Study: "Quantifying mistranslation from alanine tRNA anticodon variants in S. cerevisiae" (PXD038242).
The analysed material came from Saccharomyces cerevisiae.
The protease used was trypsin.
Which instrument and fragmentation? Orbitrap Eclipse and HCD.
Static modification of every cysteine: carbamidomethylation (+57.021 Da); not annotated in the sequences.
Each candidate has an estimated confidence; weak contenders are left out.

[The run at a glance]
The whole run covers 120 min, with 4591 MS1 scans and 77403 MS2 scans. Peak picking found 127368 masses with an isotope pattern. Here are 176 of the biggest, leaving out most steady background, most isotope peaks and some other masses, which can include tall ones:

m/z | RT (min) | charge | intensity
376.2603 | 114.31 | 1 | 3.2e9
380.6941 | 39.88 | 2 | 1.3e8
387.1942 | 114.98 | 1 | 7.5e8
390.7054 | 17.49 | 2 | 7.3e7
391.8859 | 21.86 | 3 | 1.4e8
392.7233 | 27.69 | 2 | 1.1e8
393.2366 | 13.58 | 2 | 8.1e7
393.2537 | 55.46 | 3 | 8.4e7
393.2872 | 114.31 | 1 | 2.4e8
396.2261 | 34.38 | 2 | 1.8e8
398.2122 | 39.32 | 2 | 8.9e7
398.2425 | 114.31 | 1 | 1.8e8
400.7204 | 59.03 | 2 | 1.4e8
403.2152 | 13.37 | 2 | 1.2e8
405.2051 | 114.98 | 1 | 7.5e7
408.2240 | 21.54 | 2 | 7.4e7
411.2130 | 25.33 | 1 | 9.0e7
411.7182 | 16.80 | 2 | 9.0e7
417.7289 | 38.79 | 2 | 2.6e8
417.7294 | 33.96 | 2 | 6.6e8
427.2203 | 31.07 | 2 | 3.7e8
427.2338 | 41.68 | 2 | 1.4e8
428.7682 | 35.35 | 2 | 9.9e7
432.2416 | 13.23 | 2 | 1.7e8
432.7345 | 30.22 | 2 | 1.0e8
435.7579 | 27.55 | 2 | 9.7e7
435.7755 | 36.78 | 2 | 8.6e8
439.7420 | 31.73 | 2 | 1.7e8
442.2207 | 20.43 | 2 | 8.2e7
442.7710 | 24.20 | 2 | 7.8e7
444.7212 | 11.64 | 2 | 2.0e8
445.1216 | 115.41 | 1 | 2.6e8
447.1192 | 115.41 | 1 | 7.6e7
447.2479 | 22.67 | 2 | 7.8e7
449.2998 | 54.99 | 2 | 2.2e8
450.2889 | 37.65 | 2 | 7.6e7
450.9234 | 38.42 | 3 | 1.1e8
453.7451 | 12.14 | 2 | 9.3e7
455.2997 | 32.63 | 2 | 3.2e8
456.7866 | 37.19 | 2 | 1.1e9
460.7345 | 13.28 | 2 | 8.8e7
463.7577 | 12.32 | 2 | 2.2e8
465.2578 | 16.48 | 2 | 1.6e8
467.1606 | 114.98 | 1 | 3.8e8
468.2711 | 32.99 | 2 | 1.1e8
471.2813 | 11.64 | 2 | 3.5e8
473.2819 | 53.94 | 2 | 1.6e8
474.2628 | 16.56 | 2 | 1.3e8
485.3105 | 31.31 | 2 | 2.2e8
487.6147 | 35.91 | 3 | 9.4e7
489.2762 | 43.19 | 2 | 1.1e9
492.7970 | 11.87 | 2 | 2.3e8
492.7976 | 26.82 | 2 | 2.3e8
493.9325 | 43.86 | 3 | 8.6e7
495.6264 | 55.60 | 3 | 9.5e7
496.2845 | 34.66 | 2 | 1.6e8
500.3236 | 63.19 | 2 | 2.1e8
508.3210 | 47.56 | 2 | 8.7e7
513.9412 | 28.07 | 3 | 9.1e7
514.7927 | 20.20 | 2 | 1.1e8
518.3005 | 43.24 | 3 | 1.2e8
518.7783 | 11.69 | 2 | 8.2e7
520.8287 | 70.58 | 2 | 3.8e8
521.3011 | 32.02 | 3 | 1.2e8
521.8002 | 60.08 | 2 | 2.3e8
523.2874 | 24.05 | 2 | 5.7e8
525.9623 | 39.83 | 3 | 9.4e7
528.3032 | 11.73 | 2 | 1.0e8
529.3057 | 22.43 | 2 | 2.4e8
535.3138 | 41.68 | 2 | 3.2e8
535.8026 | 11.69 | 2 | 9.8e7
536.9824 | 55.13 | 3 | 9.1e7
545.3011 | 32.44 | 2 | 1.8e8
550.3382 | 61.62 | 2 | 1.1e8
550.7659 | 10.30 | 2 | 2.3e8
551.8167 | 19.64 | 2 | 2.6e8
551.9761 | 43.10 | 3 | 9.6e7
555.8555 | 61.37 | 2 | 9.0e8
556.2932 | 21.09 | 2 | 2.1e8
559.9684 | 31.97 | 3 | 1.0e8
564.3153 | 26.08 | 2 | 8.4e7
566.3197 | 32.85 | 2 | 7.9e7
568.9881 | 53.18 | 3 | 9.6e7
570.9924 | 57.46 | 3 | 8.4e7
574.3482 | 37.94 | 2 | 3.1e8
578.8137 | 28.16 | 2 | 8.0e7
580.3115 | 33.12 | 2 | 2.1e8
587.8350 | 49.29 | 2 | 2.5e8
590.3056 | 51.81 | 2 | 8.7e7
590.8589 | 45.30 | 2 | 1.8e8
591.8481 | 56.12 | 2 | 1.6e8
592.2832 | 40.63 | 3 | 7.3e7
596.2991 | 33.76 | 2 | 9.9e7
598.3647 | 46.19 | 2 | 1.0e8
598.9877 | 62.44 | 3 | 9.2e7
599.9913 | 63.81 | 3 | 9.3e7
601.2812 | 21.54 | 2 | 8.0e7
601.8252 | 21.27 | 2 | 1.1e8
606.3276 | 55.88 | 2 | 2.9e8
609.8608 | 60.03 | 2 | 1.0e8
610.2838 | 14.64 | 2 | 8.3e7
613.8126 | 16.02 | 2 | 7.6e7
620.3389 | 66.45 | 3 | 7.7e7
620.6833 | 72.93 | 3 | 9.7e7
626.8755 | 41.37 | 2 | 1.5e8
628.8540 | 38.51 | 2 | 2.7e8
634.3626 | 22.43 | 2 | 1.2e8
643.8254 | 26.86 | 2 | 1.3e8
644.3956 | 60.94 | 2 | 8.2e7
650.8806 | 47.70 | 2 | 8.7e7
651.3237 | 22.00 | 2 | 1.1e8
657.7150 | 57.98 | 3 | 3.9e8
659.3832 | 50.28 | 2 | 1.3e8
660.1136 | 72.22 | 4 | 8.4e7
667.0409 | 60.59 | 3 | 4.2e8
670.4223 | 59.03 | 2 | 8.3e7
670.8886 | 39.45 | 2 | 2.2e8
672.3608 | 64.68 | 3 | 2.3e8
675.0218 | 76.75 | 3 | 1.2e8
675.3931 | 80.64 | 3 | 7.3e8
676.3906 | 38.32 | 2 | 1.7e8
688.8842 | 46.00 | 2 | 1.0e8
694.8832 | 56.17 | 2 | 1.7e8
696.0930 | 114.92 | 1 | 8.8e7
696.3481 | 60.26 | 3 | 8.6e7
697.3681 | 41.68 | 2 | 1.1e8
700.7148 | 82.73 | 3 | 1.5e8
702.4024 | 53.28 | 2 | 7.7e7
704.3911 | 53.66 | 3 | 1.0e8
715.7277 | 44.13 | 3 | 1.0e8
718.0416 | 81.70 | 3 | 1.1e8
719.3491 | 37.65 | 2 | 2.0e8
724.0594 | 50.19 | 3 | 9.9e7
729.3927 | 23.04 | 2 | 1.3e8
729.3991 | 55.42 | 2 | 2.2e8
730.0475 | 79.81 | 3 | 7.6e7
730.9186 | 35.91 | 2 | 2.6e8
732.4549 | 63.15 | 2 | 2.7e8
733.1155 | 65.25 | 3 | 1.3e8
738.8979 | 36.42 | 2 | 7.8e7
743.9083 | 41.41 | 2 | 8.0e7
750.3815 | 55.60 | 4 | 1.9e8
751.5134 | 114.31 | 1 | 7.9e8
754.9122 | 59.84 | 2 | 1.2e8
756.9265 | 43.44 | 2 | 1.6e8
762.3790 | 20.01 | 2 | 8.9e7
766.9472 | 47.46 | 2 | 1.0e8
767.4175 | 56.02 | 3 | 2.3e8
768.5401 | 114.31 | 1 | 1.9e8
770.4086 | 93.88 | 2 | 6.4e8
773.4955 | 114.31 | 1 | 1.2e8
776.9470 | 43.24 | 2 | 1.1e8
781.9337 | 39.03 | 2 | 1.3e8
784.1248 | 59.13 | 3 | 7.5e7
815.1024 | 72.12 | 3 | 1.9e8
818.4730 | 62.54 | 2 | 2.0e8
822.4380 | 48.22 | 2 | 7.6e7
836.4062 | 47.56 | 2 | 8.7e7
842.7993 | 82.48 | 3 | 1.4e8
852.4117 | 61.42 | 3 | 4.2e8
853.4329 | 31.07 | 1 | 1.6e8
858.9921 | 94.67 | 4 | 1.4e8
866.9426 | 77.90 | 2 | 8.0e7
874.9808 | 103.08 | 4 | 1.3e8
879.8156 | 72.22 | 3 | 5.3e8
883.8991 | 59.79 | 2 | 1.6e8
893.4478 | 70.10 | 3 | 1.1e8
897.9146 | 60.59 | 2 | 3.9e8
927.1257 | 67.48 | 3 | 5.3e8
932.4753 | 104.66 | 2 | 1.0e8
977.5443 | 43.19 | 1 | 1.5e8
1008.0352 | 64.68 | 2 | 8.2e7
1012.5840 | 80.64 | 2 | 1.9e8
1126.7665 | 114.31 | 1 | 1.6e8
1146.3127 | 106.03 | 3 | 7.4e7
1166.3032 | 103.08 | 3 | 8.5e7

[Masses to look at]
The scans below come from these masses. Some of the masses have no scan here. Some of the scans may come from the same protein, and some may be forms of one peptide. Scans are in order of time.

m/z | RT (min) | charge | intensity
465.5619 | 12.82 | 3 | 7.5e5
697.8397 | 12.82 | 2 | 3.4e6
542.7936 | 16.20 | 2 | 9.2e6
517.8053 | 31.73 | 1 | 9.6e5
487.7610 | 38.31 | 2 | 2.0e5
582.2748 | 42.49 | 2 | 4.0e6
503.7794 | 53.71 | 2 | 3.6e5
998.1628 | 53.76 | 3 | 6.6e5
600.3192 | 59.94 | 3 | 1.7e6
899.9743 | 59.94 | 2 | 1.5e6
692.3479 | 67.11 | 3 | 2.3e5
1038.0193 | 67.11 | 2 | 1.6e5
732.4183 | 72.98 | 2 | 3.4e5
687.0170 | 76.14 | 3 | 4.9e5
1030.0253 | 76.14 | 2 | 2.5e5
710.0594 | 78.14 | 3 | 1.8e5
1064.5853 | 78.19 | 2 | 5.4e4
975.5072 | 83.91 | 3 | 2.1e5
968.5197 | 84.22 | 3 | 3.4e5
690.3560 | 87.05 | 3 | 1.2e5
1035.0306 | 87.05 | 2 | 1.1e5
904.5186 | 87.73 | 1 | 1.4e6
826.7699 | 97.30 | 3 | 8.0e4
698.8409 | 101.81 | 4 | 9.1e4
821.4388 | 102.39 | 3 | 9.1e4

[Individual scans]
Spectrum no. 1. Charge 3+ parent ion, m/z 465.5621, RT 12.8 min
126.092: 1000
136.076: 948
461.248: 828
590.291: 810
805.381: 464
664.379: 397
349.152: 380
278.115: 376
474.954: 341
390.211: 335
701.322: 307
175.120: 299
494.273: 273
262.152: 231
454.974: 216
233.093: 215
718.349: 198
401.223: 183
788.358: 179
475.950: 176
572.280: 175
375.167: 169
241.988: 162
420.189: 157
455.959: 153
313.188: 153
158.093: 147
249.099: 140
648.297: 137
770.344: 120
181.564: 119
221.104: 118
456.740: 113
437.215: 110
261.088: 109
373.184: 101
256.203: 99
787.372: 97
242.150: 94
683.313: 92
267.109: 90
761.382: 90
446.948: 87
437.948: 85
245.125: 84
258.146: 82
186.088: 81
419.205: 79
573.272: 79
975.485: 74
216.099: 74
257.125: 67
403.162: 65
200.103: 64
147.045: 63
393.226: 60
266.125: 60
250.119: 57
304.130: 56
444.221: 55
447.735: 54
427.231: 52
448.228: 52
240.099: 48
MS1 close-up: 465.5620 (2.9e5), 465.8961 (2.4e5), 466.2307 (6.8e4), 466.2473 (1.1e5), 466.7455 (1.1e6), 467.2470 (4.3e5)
Assignments:
ion	m/z
y1 +R	175.120
y2 +S	262.152
y3 +Q	390.211
y4 +A	461.248
y6 +QE	718.349
y8 +K(ac)S	975.485
b2 +YN	278.115
b3 +A	349.152
b4 +A	420.189
b5 +K(ac)	590.291
b7 +SQ	805.381
y1-NH3	158.093
y2-NH3	245.125
y3-NH3	373.184
y4-NH3	444.221
y6-NH3	701.322
b2-NH3	261.088
b4-NH3	403.162
b5-H2O	572.280
b5-NH3	573.272
b7-H2O	787.372
b7-NH3	788.358
a2	250.119
internal NA	186.088
internal AQ	200.103
internal SQ	216.099
internal AK(ac)	242.150
internal NAA	257.125
internal K(ac)S	258.146
internal AAK(ac)	313.188
internal NAAK(ac)	427.231
imm K(ac)-NH3	126.092
imm Y	136.076
Putative peptide: YNAAK(ac)SQEAQSR 0.99

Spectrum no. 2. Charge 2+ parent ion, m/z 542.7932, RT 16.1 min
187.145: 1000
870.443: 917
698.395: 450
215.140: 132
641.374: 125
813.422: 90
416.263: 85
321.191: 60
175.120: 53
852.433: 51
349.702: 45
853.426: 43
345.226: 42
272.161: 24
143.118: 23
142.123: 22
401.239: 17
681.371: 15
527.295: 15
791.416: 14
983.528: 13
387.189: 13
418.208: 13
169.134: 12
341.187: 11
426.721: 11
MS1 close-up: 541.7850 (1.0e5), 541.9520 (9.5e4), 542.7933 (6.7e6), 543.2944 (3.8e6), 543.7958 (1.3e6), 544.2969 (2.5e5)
Assignments:
ion	m/z
y1 +R	175.120
y2 +K(ac)	345.226
y3 +A	416.263
y5 +PQ	641.374
y5^2+	321.191
y6 +G	698.395
y6^2+	349.702
y7 +D	813.422
y8 +G	870.443
y9 +I	983.528
b2 +TI	215.140
b3 +G	272.161
b4 +D	387.189
y4-NH3	527.295
y6-NH3	681.371
y6-NH3^2+	341.187
y8-H2O	852.433
y8-NH3	853.426
y8-H2O^2+	426.721
a2	187.145
imm K(ac)	143.118
Putative peptide: TIGDGPQAK(ac)R 0.99

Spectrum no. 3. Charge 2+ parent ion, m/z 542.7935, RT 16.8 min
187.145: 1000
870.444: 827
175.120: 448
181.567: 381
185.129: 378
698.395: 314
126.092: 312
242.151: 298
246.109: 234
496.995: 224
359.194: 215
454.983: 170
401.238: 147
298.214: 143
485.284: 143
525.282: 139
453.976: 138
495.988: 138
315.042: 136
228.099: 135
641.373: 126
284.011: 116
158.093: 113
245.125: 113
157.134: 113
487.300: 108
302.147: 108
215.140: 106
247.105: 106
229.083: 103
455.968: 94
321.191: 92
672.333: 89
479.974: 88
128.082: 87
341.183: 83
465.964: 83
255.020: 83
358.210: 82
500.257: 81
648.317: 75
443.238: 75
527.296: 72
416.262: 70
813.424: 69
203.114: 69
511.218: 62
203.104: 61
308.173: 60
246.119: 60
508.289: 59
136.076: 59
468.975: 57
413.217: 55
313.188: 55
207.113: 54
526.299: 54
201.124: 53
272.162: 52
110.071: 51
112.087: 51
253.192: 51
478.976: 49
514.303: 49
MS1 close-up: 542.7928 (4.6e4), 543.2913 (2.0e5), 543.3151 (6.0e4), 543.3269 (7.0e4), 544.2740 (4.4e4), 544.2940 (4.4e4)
The same precursor as scan 2. Recurring here: scan 2's b3, y1, y3, y5, y5^2+, y6, y7 and y8.
Assignments:
ion	m/z
y1 +R	175.120
y3 +AK(ac)	416.262
y5 +PQ	641.373
y5^2+	321.191
y6 +G	698.395
y7 +D	813.424
y8 +G	870.444
b2 +TI	215.140
b3 +G	272.162
y1-NH3	158.093
y4-NH3	527.296
a2	187.145
imm R-NH3	112.087
imm K(ac)-NH3	126.092
Putative peptide: TIGDGPQAK(ac)R 0.99

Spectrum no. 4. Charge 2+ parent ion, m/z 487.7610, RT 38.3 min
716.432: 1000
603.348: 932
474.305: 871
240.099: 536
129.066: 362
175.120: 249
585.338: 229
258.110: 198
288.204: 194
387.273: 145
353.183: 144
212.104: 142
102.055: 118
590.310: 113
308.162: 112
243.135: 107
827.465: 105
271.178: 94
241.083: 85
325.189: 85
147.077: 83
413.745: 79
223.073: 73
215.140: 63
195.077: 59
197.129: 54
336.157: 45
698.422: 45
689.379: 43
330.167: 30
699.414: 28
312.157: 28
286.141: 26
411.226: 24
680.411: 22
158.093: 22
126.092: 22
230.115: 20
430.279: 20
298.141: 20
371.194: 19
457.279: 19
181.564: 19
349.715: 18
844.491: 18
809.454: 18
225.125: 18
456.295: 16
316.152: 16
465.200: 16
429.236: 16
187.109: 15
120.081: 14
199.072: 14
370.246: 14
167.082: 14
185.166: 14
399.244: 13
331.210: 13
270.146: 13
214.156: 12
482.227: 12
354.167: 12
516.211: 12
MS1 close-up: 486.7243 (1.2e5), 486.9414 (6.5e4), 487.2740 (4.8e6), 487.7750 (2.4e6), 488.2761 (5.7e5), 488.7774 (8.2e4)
Assignments:
ion	m/z
y1 +R	175.120
y3 +VG	331.210
y4 +V	430.279
y5 +C	590.310
y6 +V	689.379
b3 +GDL	286.141
y1-NH3	158.093
Putative peptide: GDLVCVVGR 0.90

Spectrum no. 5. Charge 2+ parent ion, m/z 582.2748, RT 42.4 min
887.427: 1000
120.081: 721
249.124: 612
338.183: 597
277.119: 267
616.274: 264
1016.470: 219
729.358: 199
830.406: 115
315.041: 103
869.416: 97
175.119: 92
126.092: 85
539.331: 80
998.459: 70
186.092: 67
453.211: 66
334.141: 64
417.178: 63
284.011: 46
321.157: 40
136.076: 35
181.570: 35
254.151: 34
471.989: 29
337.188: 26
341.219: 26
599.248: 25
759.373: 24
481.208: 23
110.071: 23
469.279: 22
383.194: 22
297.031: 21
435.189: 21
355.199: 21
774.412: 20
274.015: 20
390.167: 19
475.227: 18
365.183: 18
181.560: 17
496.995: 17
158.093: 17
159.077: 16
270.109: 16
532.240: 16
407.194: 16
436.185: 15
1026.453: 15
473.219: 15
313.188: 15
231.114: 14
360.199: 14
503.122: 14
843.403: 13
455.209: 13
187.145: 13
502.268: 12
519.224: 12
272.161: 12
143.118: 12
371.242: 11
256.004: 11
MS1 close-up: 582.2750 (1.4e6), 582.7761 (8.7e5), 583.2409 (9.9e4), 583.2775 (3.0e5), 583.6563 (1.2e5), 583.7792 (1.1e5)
Assignments:
ion	m/z
y1 +R	175.119
y2 +Y	338.183
y3 +D	453.211
y4 +Y	616.274
y5 +I	729.358
y5^2+	365.183
y6 +T	830.406
y7 +G	887.427
y8 +E	1016.470
b2 +FE	277.119
b3 +G	334.141
b4 +T	435.189
y1-NH3	158.093
y2-NH3	321.157
y3-NH3	436.185
y4-NH3	599.248
y6-NH3^2+	407.194
y7-H2O	869.416
y8-H2O	998.459
b4-H2O	417.178
a2	249.124
internal GT	159.077
internal GTI-H2O	254.151
internal GTI	272.161
imm F	120.081
imm Y	136.076
Putative peptide: FEGTIYDYR 0.99

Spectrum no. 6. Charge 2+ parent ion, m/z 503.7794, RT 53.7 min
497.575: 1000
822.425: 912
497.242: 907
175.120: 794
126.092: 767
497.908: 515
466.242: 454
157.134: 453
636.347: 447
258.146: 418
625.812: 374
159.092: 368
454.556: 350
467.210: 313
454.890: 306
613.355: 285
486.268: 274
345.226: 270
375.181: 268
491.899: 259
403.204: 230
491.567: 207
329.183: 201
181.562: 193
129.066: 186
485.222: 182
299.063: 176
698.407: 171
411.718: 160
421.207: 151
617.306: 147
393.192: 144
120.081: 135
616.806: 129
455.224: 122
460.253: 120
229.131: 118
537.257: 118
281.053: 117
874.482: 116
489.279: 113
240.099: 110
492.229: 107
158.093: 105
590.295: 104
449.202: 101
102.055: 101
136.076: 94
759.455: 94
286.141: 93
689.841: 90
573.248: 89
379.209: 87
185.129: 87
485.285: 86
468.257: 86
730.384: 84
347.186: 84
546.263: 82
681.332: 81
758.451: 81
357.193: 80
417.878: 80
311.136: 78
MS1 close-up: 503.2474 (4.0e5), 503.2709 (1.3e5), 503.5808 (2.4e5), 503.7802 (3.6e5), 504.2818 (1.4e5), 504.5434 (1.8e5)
Assignments:
ion	m/z
y1 +R	175.120
y3 +FG	379.209
y4 +S	466.242
y5 +K(ac)	636.347
y6 +W	822.425
y6^2+	411.718
y7^2+ +I	468.257
b2 +AI	185.129
y1-NH3	158.093
y6-NH3^2+	403.204
a2	157.134
imm F	120.081
imm K(ac)-NH3	126.092
imm W	159.092
Putative peptide: AIWK(ac)SFGR 0.95

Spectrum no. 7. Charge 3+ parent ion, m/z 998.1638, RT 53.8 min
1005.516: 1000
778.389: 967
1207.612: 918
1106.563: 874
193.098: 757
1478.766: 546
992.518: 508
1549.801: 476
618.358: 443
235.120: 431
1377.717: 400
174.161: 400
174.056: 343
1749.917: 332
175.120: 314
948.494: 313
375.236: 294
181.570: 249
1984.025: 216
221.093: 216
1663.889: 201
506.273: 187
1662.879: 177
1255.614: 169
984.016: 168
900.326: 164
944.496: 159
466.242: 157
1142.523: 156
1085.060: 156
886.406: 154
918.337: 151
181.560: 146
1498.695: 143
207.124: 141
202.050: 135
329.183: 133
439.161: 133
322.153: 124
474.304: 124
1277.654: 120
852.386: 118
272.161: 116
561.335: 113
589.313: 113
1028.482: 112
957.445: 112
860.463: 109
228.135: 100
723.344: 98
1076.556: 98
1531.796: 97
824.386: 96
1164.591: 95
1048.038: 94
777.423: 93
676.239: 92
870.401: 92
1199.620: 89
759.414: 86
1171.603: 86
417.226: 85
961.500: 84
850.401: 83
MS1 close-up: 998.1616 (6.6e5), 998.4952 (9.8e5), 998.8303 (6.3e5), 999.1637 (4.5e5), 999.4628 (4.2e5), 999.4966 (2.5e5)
Assignments:
ion	m/z
y1 +R	175.120
y4 +GYA	466.242
y7 +AAD	723.344
y8 +Y	886.406
y9 +A	957.445
y10 +A	1028.482
y11 +N	1142.523
y12 +L	1255.614
y14 +NE	1498.695
Putative peptide: LYEVKGM(ox)RWAGNANELNAAYAADGYAR selected as M+2 0.80

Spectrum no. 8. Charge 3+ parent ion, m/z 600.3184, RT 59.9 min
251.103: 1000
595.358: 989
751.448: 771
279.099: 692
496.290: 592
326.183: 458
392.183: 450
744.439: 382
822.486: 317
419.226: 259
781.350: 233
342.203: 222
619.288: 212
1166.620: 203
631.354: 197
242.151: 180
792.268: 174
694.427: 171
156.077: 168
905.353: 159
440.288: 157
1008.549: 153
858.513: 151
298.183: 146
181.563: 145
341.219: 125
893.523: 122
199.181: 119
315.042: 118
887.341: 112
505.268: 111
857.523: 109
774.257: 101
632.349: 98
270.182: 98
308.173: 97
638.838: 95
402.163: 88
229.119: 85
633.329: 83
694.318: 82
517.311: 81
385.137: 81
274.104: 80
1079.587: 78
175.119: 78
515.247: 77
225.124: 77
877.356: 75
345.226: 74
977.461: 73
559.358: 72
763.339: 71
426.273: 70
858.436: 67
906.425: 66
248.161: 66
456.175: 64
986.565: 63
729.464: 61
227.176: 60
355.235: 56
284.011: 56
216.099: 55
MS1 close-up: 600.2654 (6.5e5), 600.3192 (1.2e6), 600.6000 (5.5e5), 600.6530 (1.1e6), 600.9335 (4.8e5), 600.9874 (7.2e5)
Assignments:
ion	m/z
y1 +H	156.077
y2 +K(ac)	326.183
y3 +K(ac)	496.290
y4 +V	595.358
y4^2+	298.183
y5 +V	694.427
y6 +G	751.448
y7 +A	822.486
y8 +A	893.523
y9 +D	1008.549
y10 +A	1079.587
y11 +S	1166.620
b2 +DY	279.099
b3 +I	392.183
b4 +L	505.268
b5 +Q	633.329
b8 +SAD	906.425
b9 +A	977.461
y2-H2O	308.173
y12-H2O^2+	638.838
a2	251.103
internal IL-CO	199.181
internal QS	216.099
internal IL	227.176
internal LQ	242.151
internal VK(ac)	270.182
internal SAD	274.104
internal K(ac)K(ac)	341.219
internal ILQ	355.235
internal QSAD	402.163
internal GVVK(ac)	426.273
internal VK(ac)K(ac)	440.288
Putative peptide: DYILQSADAAGVVK(ac)K(ac)H 0.90

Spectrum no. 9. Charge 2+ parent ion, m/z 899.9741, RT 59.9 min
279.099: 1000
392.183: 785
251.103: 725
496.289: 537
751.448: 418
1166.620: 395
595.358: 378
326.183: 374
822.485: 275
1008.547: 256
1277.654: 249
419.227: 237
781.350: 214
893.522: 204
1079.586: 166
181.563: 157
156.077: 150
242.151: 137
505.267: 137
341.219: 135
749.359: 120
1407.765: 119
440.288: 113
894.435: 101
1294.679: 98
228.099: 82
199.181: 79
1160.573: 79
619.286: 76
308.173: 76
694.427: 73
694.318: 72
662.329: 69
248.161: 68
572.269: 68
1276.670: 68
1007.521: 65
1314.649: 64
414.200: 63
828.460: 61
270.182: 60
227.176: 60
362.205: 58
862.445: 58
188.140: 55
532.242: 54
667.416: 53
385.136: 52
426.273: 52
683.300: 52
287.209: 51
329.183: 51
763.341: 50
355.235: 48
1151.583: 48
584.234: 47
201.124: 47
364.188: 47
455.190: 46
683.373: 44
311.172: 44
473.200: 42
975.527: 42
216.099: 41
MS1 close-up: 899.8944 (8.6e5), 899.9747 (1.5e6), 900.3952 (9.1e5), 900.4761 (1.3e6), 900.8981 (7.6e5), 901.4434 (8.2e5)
Same neutral mass as scan 8, at another charge and at about the same time. Recurring here: that scan's y4, y5, y6, y7, y8, y9, y10 and y11.
Assignments:
ion	m/z
y1 +H	156.077
y2 +K(ac)	326.183
y3 +K(ac)	496.289
y4 +V	595.358
y5 +V	694.427
y6 +G	751.448
y7 +A	822.485
y8 +A	893.522
y9 +D	1008.547
y10 +A	1079.586
y11 +S	1166.620
y12 +Q	1294.679
y13 +L	1407.765
b2 +DY	279.099
b3 +I	392.183
b4 +L	505.267
y2-H2O	308.173
y12-H2O	1276.670
y12-NH3	1277.654
a2	251.103
a3	364.188
internal IL-CO	199.181
internal QS	216.099
internal IL	227.176
internal LQ	242.151
internal VK(ac)	270.182
internal LQS-H2O	311.172
internal LQS	329.183
internal K(ac)K(ac)	341.219
internal ILQ	355.235
internal GVVK(ac)	426.273
internal VK(ac)K(ac)	440.288
Putative peptide: DYILQSADAAGVVK(ac)K(ac)H 0.90

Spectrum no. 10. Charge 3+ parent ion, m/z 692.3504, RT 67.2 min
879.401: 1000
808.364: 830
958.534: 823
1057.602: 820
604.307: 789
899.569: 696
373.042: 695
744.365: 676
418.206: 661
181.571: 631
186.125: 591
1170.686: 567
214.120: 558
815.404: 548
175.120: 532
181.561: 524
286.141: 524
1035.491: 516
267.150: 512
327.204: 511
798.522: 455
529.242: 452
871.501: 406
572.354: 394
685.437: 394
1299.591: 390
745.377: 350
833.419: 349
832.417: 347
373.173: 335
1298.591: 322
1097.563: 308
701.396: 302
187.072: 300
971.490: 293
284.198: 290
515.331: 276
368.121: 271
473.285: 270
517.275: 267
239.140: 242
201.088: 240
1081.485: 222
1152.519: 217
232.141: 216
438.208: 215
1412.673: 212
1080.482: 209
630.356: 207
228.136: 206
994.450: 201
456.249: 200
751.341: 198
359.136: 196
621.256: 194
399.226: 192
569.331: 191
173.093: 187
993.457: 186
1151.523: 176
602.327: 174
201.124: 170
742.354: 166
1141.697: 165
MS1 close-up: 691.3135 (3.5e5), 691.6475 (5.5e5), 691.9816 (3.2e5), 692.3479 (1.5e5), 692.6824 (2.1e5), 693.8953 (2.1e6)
Assignments:
ion	m/z
y1 +R	175.120
y4 +GGE	418.206
y5 +V	517.275
y6 +S	604.307
y7 +M(ox)	751.341
y8 +G	808.364
y9 +A	879.401
y11 +GV	1035.491
b2 +GE	187.072
b3 +V	286.141
b4 +I	399.226
b5 +K(ac)	569.331
b10	1097.563
y8-CH4SO	744.365
y9-CH4SO	815.404
y11-CH4SO	971.490
internal VGG	214.120
internal GVA	228.136
internal GWD	359.136
internal K(ac)GWD	529.242
Putative peptide: GEVIK(ac)GWDIGVAGM(ox)SVGGER 0.99

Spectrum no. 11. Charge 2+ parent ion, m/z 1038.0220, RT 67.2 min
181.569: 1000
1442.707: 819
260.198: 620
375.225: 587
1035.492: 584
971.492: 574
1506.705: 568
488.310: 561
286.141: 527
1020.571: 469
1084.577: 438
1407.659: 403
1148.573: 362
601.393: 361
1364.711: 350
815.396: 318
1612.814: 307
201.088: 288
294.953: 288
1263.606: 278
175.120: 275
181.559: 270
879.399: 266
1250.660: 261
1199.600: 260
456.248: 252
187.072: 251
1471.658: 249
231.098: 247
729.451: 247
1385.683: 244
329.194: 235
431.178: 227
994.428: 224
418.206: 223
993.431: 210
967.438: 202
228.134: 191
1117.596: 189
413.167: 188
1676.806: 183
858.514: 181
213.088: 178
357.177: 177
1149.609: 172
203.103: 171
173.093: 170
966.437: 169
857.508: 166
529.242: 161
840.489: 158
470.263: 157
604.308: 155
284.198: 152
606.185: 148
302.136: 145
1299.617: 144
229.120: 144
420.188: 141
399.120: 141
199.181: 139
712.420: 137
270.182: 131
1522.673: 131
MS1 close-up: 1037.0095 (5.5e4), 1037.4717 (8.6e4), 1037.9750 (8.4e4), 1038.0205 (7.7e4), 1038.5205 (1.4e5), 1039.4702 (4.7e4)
The same neutral mass as scan 10, at another charge and at about the same time. The peaks in common include that scan's b2, b3, y1, y4, y6, y9 and y11.
Assignments:
ion	m/z
y1 +R	175.120
y4 +GGE	418.206
y6 +SV	604.308
y9 +AGM(ox)	879.399
y11 +GV	1035.492
y12 +I	1148.573
y13 +D	1263.606
y15 +GW	1506.705
y16 +K(ac)	1676.806
b2 +GE	187.072
b3 +V	286.141
y11-CH4SO	971.492
y12-CH4SO	1084.577
y13-CH4SO	1199.600
y14-CH4SO	1385.683
y15-CH4SO	1442.707
y16-CH4SO	1612.814
internal GVA	228.134
internal IGV	270.182
internal K(ac)GWD	529.242
Putative peptide: GEVIK(ac)GWDIGVAGM(ox)SVGGER 0.99

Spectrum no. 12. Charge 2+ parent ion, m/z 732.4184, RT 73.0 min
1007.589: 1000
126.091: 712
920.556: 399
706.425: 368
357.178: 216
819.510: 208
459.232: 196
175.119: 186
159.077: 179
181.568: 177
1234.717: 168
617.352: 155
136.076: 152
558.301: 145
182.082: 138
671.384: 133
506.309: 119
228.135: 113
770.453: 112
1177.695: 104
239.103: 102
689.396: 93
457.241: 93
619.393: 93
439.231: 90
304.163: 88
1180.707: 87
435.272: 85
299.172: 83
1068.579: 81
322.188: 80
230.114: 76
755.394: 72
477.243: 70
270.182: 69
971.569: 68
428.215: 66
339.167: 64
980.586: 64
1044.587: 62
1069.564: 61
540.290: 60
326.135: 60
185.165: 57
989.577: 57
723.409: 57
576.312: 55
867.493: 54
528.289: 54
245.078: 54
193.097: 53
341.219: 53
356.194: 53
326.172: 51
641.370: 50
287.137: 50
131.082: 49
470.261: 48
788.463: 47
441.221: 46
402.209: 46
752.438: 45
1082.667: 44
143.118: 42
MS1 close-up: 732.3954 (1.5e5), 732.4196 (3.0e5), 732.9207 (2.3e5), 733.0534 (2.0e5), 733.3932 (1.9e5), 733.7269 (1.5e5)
Assignments:
ion	m/z
y1 +R	175.119
y2 +F	322.188
y3 +L	435.272
y4 +A	506.309
y5 +L	619.393
y6 +S	706.425
y7 +L	819.510
y8 +T	920.556
y9 +S	1007.589
y10 +K(ac)	1177.695
y11 +G	1234.717
b2 +TG	159.077
b3 +A	230.114
b4 +G	287.137
b5 +K(ac)	457.241
y6-NH3	689.396
y9-H2O	989.577
b5-H2O	439.231
a2	131.082
p-H2O^2+	723.409
internal GK(ac)	228.135
internal AGK(ac)	299.172
internal GAGK(ac)	356.194
imm K(ac)-NH3	126.091
imm K(ac)	143.118
Putative peptide: TGAGK(ac)STLSLALFR 0.99

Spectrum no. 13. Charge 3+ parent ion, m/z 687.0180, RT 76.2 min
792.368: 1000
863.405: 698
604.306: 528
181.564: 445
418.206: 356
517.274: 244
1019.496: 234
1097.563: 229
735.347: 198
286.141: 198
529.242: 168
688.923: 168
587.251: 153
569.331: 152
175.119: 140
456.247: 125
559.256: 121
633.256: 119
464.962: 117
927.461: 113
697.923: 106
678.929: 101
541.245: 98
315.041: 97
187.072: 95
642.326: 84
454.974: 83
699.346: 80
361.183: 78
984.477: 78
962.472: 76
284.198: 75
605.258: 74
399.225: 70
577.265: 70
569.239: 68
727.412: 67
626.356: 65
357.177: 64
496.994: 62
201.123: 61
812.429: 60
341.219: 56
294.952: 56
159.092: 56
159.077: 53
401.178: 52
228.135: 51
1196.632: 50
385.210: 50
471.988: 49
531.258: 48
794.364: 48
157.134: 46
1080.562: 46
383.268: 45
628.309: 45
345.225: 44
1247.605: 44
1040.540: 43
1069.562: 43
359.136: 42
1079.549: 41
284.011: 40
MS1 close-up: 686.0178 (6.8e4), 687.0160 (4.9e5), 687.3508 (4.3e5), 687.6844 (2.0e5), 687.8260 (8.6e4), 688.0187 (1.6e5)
Against scan 10, this peptide measures about 16.00 Da lighter. Recurring here: scan 10's b3, b4, b5, b10, y1, y4, y5 and y6. Moved by the same mass: that scan's y7 to 735.347, y8 to 792.368, y9 to 863.405, y11 to 1019.496.
Assignments:
ion	m/z
y1 +R	175.119
y3 +GE	361.183
y4 +G	418.206
y5 +V	517.274
y6 +S	604.306
y7 +M	735.347
y8 +G	792.368
y9 +A	863.405
y10 +V	962.472
y11 +G	1019.496
y13 +DI	1247.605
b2 +GE	187.072
b3 +V	286.141
b4 +I	399.225
b5 +K(ac)	569.331
b6 +G	626.356
b7 +W	812.429
b8 +D	927.461
b9 +I	1040.540
b10 +G	1097.563
b11 +V	1196.632
y4-NH3	401.178
b10-H2O	1079.549
a2	159.077
internal K(ac)G	228.135
internal IK(ac)	284.198
internal IK(ac)G	341.219
internal GWD	359.136
internal VIK(ac)	383.268
internal DIGV	385.210
internal K(ac)GWD	529.242
imm W	159.092
Putative peptide: GEVIK(ac)GWDIGVAGMSVGGER 0.99

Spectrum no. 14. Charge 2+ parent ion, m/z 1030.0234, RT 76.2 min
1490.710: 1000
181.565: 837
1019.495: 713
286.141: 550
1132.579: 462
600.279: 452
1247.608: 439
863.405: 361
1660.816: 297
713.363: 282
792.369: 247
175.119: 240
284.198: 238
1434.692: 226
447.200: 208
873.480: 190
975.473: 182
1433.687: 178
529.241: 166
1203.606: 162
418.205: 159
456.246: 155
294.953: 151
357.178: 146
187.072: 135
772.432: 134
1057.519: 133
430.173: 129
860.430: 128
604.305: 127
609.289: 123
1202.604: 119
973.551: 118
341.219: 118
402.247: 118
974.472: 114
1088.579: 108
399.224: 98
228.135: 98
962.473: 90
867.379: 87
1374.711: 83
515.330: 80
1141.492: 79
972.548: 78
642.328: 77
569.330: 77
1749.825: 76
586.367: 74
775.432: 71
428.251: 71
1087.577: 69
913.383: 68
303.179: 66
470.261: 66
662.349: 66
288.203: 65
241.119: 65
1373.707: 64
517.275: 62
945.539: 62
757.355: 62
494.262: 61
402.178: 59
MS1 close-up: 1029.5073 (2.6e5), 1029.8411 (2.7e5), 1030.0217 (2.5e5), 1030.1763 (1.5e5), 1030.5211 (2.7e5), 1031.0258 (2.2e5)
The same neutral mass as scan 13, at another charge and at about the same time. The peaks in common include scan 13's y4, y5, y6, y8, y9, y10, y11 and y13.
Assignments:
ion	m/z
y1 +R	175.119
y4 +GGE	418.205
y5 +V	517.275
y6 +S	604.305
y8 +GM	792.369
y9 +A	863.405
y10 +V	962.473
y11 +G	1019.495
y12 +I	1132.579
y13 +D	1247.608
y14 +W	1433.687
y15 +G	1490.710
y16 +K(ac)	1660.816
b2 +GE	187.072
b3 +V	286.141
b4 +I	399.224
b5 +K(ac)	569.330
internal K(ac)G	228.135
internal IK(ac)	284.198
internal IK(ac)G	341.219
internal K(ac)GWD	529.241
y14 isotope	1434.692
Putative peptide: GEVIK(ac)GWDIGVAGMSVGGER 0.99

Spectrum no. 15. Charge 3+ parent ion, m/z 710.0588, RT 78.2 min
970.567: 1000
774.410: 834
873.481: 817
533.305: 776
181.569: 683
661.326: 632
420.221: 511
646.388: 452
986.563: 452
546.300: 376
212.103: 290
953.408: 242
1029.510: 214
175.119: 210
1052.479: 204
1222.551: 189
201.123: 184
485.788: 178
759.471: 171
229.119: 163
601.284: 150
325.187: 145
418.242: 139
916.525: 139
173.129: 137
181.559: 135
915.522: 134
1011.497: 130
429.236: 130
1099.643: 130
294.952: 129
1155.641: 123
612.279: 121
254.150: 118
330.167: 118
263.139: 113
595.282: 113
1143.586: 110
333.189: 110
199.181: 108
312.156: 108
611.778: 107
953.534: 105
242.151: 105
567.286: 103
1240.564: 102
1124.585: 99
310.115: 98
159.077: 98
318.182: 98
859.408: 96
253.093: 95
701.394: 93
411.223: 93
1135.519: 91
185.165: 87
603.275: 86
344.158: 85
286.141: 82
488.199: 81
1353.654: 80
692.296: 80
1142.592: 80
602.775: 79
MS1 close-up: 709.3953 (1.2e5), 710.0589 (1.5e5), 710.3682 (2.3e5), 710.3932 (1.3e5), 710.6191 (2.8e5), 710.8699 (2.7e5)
Assignments:
ion	m/z
y1 +R	175.119
y4 +GSV	418.242
y5 +Q	546.300
y6 +D	661.326
y7 +L	774.410
y8 +V	873.481
y9 +I	986.563
y10 +I	1099.643
b2 +ID	229.119
b3 +T	330.167
b4 +V	429.236
b8	859.408
b9 +K(ac)	1029.510
b10 +I	1142.592
b3-H2O	312.156
b4-H2O	411.223
b9-H2O	1011.497
b10-H2O	1124.585
a2	201.123
internal DSDK(ac)	488.199
b10 isotope	1143.586
Putative peptide: IDTVLDSDK(ac)IIVLDQGSVR 0.99

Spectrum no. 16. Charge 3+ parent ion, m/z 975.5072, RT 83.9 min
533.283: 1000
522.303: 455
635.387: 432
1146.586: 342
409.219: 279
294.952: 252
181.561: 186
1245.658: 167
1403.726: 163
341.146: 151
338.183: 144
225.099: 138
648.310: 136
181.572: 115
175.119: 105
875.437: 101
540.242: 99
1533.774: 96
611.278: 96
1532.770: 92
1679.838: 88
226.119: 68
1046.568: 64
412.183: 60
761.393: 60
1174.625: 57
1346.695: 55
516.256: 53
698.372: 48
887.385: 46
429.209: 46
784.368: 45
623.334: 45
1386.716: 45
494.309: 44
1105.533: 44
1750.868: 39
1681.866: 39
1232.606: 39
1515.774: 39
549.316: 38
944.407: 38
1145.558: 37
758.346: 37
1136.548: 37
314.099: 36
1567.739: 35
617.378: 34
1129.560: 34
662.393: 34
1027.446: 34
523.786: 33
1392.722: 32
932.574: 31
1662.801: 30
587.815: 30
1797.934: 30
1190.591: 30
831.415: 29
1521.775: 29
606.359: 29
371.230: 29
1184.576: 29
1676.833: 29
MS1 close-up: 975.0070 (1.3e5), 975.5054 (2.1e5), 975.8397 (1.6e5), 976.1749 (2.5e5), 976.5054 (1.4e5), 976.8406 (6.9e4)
Assignments:
ion	m/z
y1 +R	175.119
y4 +PFN	533.283
y5 +D	648.310
y6 +L	761.393
y7 +N	875.437
y9 +K(ac)T	1146.586
y11 +TV	1346.695
y12 +G	1403.726
y13 +E	1532.770
y15 +AF	1750.868
y20^2+	1145.558
b2 +SH	225.099
b3 +L	338.183
b4 +A	409.219
b5 +I	522.303
b6 +I	635.387
b10	1046.568
b10^2+	523.786
b11 +Q	1174.625
b11^2+	587.815
b12 +A	1245.658
b12^2+	623.334
b13 +F	1392.722
b14 +E	1521.775
b16 +GT	1679.838
y4-NH3	516.256
y9-NH3	1129.560
y20-H2O^2+	1136.548
b6-H2O	617.378
b16-NH3	1662.801
b16-H2O^2+	831.415
a5	494.309
internal PQ	226.119
internal PQD	341.146
internal TVK(ac)	371.230
internal PQDA	412.183
internal PQDAQ	540.242
internal PQDAQA	611.278
y13 isotope	1533.774
Putative peptide: SHLAIIPQDAQAFEGTVK(ac)TNLDPFNR 0.99

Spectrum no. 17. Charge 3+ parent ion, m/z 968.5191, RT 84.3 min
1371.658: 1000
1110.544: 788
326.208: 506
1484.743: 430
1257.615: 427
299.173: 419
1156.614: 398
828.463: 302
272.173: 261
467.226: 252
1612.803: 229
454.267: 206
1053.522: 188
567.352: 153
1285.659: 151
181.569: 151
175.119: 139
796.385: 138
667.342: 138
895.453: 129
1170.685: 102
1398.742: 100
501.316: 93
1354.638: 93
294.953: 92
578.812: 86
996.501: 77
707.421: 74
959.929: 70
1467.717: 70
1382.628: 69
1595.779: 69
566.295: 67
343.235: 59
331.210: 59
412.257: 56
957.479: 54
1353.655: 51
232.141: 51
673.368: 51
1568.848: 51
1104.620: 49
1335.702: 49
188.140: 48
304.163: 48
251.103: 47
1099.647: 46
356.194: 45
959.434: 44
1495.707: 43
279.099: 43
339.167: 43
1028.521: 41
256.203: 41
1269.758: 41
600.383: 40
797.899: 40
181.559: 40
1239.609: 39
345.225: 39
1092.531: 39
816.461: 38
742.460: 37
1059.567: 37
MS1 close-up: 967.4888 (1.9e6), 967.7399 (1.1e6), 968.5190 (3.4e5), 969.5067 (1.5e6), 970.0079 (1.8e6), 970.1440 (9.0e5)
Assignments:
ion	m/z
y1 +R	175.119
y2 +G	232.141
y3 +V	331.210
y5 +GI	501.316
y6 +V	600.383
y9 +CEK(ac)	1059.567
y10 +P	1156.614
y10^2+	578.812
y11 +E	1285.659
y12 +I	1398.742
y13 +K(ac)	1568.848
b8	895.453
b12	1335.702
b3-H2O	339.167
Putative peptide: ENLDPVLNNINVK(ac)IEPCEK(ac)VGIVGR 0.40

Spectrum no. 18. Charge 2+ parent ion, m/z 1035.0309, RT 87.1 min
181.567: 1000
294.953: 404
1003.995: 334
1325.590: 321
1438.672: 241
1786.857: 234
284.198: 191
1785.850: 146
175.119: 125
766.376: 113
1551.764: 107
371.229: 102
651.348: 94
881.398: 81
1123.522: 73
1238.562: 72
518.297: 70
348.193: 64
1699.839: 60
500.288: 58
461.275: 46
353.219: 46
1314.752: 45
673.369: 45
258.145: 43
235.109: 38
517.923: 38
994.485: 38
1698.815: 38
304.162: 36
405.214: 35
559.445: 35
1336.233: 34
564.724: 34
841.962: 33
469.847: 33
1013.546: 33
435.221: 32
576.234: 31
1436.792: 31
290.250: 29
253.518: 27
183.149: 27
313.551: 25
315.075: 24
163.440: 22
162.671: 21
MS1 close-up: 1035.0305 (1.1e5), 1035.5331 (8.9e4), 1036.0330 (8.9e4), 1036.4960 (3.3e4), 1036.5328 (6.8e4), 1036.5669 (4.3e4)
Assignments:
ion	m/z
y1 +R	175.119
y2 +E	304.162
y5 +SFI	651.348
y6 +D	766.376
y7 +D	881.398
y8 +I	994.485
y9 +E	1123.522
y10 +D	1238.562
y11 +S	1325.590
y12 +L	1438.672
y13 +L	1551.764
y14 +F	1698.815
y15 +S	1785.850
b2 +LK(ac)	284.198
b3 +S	371.229
b4 +F	518.297
b3-H2O	353.219
b4-H2O	500.288
internal SF	235.109
internal K(ac)S	258.145
internal SFL	348.193
internal K(ac)SF	405.214
internal SFLL	461.275
y15 isotope	1786.857
Putative peptide: LK(ac)SFLLSDEIDDSFIER 0.98

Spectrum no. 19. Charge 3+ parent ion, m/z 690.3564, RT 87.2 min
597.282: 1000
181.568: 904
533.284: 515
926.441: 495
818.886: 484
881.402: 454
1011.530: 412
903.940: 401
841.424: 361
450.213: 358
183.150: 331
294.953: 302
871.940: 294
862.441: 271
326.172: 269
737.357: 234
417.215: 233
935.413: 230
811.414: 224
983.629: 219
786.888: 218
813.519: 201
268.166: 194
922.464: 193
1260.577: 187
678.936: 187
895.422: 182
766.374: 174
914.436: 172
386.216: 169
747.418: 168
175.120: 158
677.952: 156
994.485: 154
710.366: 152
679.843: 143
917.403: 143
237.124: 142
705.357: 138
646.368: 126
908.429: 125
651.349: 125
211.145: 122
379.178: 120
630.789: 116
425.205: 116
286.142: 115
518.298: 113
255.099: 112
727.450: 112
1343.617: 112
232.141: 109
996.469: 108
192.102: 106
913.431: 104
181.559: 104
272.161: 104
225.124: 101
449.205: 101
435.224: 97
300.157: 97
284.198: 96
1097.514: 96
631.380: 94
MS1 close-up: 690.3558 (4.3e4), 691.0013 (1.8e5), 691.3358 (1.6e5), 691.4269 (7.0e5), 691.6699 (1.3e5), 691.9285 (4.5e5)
Same neutral mass as scan 18, in a different charge state and at about the same time. Shared peaks include that scan's b2, b4, y1, y5, y6, y7 and y8.
Assignments:
ion	m/z
y1 +R	175.120
y5	651.349
y6 +D	766.374
y7 +D	881.402
y8 +I	994.485
b2 +LK(ac)	284.198
b4 +SF	518.298
b5 +L	631.380
Putative peptide: LK(ac)SFLLSDEIDDSFIER 0.90

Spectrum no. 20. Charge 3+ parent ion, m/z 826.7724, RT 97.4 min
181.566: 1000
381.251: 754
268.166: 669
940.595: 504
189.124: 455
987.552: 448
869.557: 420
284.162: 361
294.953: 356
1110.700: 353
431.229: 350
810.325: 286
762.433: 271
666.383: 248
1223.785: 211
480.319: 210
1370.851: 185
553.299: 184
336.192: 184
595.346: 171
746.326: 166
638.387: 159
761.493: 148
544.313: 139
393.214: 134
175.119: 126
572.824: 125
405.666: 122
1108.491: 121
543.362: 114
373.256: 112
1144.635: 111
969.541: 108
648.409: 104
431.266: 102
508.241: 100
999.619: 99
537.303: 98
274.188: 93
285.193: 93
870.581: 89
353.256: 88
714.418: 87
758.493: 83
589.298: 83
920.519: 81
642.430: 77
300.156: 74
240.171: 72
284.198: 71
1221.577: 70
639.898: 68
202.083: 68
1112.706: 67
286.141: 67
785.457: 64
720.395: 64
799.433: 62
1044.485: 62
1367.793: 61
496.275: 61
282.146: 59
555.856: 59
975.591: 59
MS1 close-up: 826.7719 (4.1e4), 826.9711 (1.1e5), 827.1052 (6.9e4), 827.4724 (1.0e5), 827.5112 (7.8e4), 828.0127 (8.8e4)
Assignments:
ion	m/z
y1 +R	175.119
y7	810.325
y7^2+	405.666
y10 +GQL	1108.491
y11 +L	1221.577
b10^2+	537.303
b11 +A	1144.635
b11^2+	572.824
b14^2+ +ILG	714.418
y7-CH4SO	746.326
y10-CH4SO	1044.485
Putative peptide: VGAGK(ac)STFLK(ac)AILGQLPCM(ox)SGSR 0.25

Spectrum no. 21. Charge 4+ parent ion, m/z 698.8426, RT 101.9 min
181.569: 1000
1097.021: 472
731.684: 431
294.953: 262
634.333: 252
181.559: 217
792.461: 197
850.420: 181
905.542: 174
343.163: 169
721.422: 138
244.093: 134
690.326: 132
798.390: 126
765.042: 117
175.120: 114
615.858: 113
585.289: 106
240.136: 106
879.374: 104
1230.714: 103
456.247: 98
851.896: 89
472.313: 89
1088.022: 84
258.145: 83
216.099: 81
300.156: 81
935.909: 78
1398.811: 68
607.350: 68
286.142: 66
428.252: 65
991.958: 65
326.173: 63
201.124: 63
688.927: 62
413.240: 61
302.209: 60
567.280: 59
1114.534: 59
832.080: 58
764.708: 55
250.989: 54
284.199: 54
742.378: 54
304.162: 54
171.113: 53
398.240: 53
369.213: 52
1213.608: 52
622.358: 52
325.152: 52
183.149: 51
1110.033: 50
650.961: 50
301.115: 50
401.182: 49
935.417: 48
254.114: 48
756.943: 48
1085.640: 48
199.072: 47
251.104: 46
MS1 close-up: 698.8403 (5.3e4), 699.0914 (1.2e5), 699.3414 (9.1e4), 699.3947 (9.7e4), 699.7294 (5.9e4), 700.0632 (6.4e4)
Assignments: nothing assigned
Putative peptide: no peptide assigned

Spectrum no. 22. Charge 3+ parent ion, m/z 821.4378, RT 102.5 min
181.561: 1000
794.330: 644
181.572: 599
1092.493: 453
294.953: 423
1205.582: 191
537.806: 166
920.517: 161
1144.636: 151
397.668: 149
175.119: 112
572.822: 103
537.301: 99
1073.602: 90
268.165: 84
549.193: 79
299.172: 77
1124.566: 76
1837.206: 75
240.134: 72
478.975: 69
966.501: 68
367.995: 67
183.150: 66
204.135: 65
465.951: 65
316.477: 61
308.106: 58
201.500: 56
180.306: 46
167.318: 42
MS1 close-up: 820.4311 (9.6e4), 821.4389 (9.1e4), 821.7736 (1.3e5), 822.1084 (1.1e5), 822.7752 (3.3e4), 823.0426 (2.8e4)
Assignments: nothing assigned
Putative peptide: unassigned

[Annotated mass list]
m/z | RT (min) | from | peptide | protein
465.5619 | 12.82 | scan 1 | YNAAK(ac)SQEAQSR | GCN20
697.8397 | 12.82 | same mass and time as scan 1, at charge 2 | YNAAK(ac)SQEAQSR | GCN20
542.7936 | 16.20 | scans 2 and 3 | TIGDGPQAK(ac)R | FPR3
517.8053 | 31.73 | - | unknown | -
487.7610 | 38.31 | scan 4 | GDLVCVVGR | BPT1
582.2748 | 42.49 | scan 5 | FEGTIYDYR | GCN20
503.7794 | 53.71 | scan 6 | AIWK(ac)SFGR | BPT1
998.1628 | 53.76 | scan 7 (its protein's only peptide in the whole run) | LYEVKGM(ox)RWAGNANELNAAYAADGYAR selected as M+2 (uncertain) | PDC5, if the peptide is right (rests on one peptide)
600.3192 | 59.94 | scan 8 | DYILQSADAAGVVK(ac)K(ac)H | GCN20
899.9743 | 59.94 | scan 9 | DYILQSADAAGVVK(ac)K(ac)H | GCN20
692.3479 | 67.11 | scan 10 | GEVIK(ac)GWDIGVAGM(ox)SVGGER | FPR3
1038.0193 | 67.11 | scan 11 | GEVIK(ac)GWDIGVAGM(ox)SVGGER | FPR3
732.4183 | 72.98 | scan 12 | TGAGK(ac)STLSLALFR | BPT1
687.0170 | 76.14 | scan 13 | GEVIK(ac)GWDIGVAGMSVGGER | FPR3
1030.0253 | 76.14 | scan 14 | GEVIK(ac)GWDIGVAGMSVGGER | FPR3
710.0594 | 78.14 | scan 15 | IDTVLDSDK(ac)IIVLDQGSVR | BPT1
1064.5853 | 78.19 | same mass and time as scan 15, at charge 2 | IDTVLDSDK(ac)IIVLDQGSVR | BPT1
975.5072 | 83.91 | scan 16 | SHLAIIPQDAQAFEGTVK(ac)TNLDPFNR | BPT1
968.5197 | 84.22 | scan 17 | ENLDPVLNNINVK(ac)IEPCEK(ac)VGIVGR (only a guess) | BPT1, if the peptide is right
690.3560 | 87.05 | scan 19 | LK(ac)SFLLSDEIDDSFIER | BPT1
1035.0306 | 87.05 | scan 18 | LK(ac)SFLLSDEIDDSFIER | BPT1
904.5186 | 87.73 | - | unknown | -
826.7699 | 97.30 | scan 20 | VGAGK(ac)STFLK(ac)AILGQLPCM(ox)SGSR (only a guess) | BPT1, if the peptide is right
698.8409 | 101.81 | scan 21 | unknown | -
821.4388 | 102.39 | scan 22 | unknown | -

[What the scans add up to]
- Scans 1, 5, 8 and 9: 3 peptides of Protein GCN20 (GCN20, P43535). These scans cover residues 487-498 and 728-752 of its 752 residues.
- Scans 2, 3, 10, 11, 13 and 14: 2 peptides of Peptidyl-prolyl cis-trans isomerase (FPR3, P38911). These scans cover residues 314-323 and 357-376 of its 411 residues.
- Scans 4, 6, 12, 15, 16, 18 and 19: 6 peptides of Bile pigment transporter 1 (BPT1, P14772). These scans cover residues 283-290, 586-602, 665-673, 1338-1351, 1377-1402 and 1514-1532 of its 1559 residues. Scans 17 and 20 may belong here too.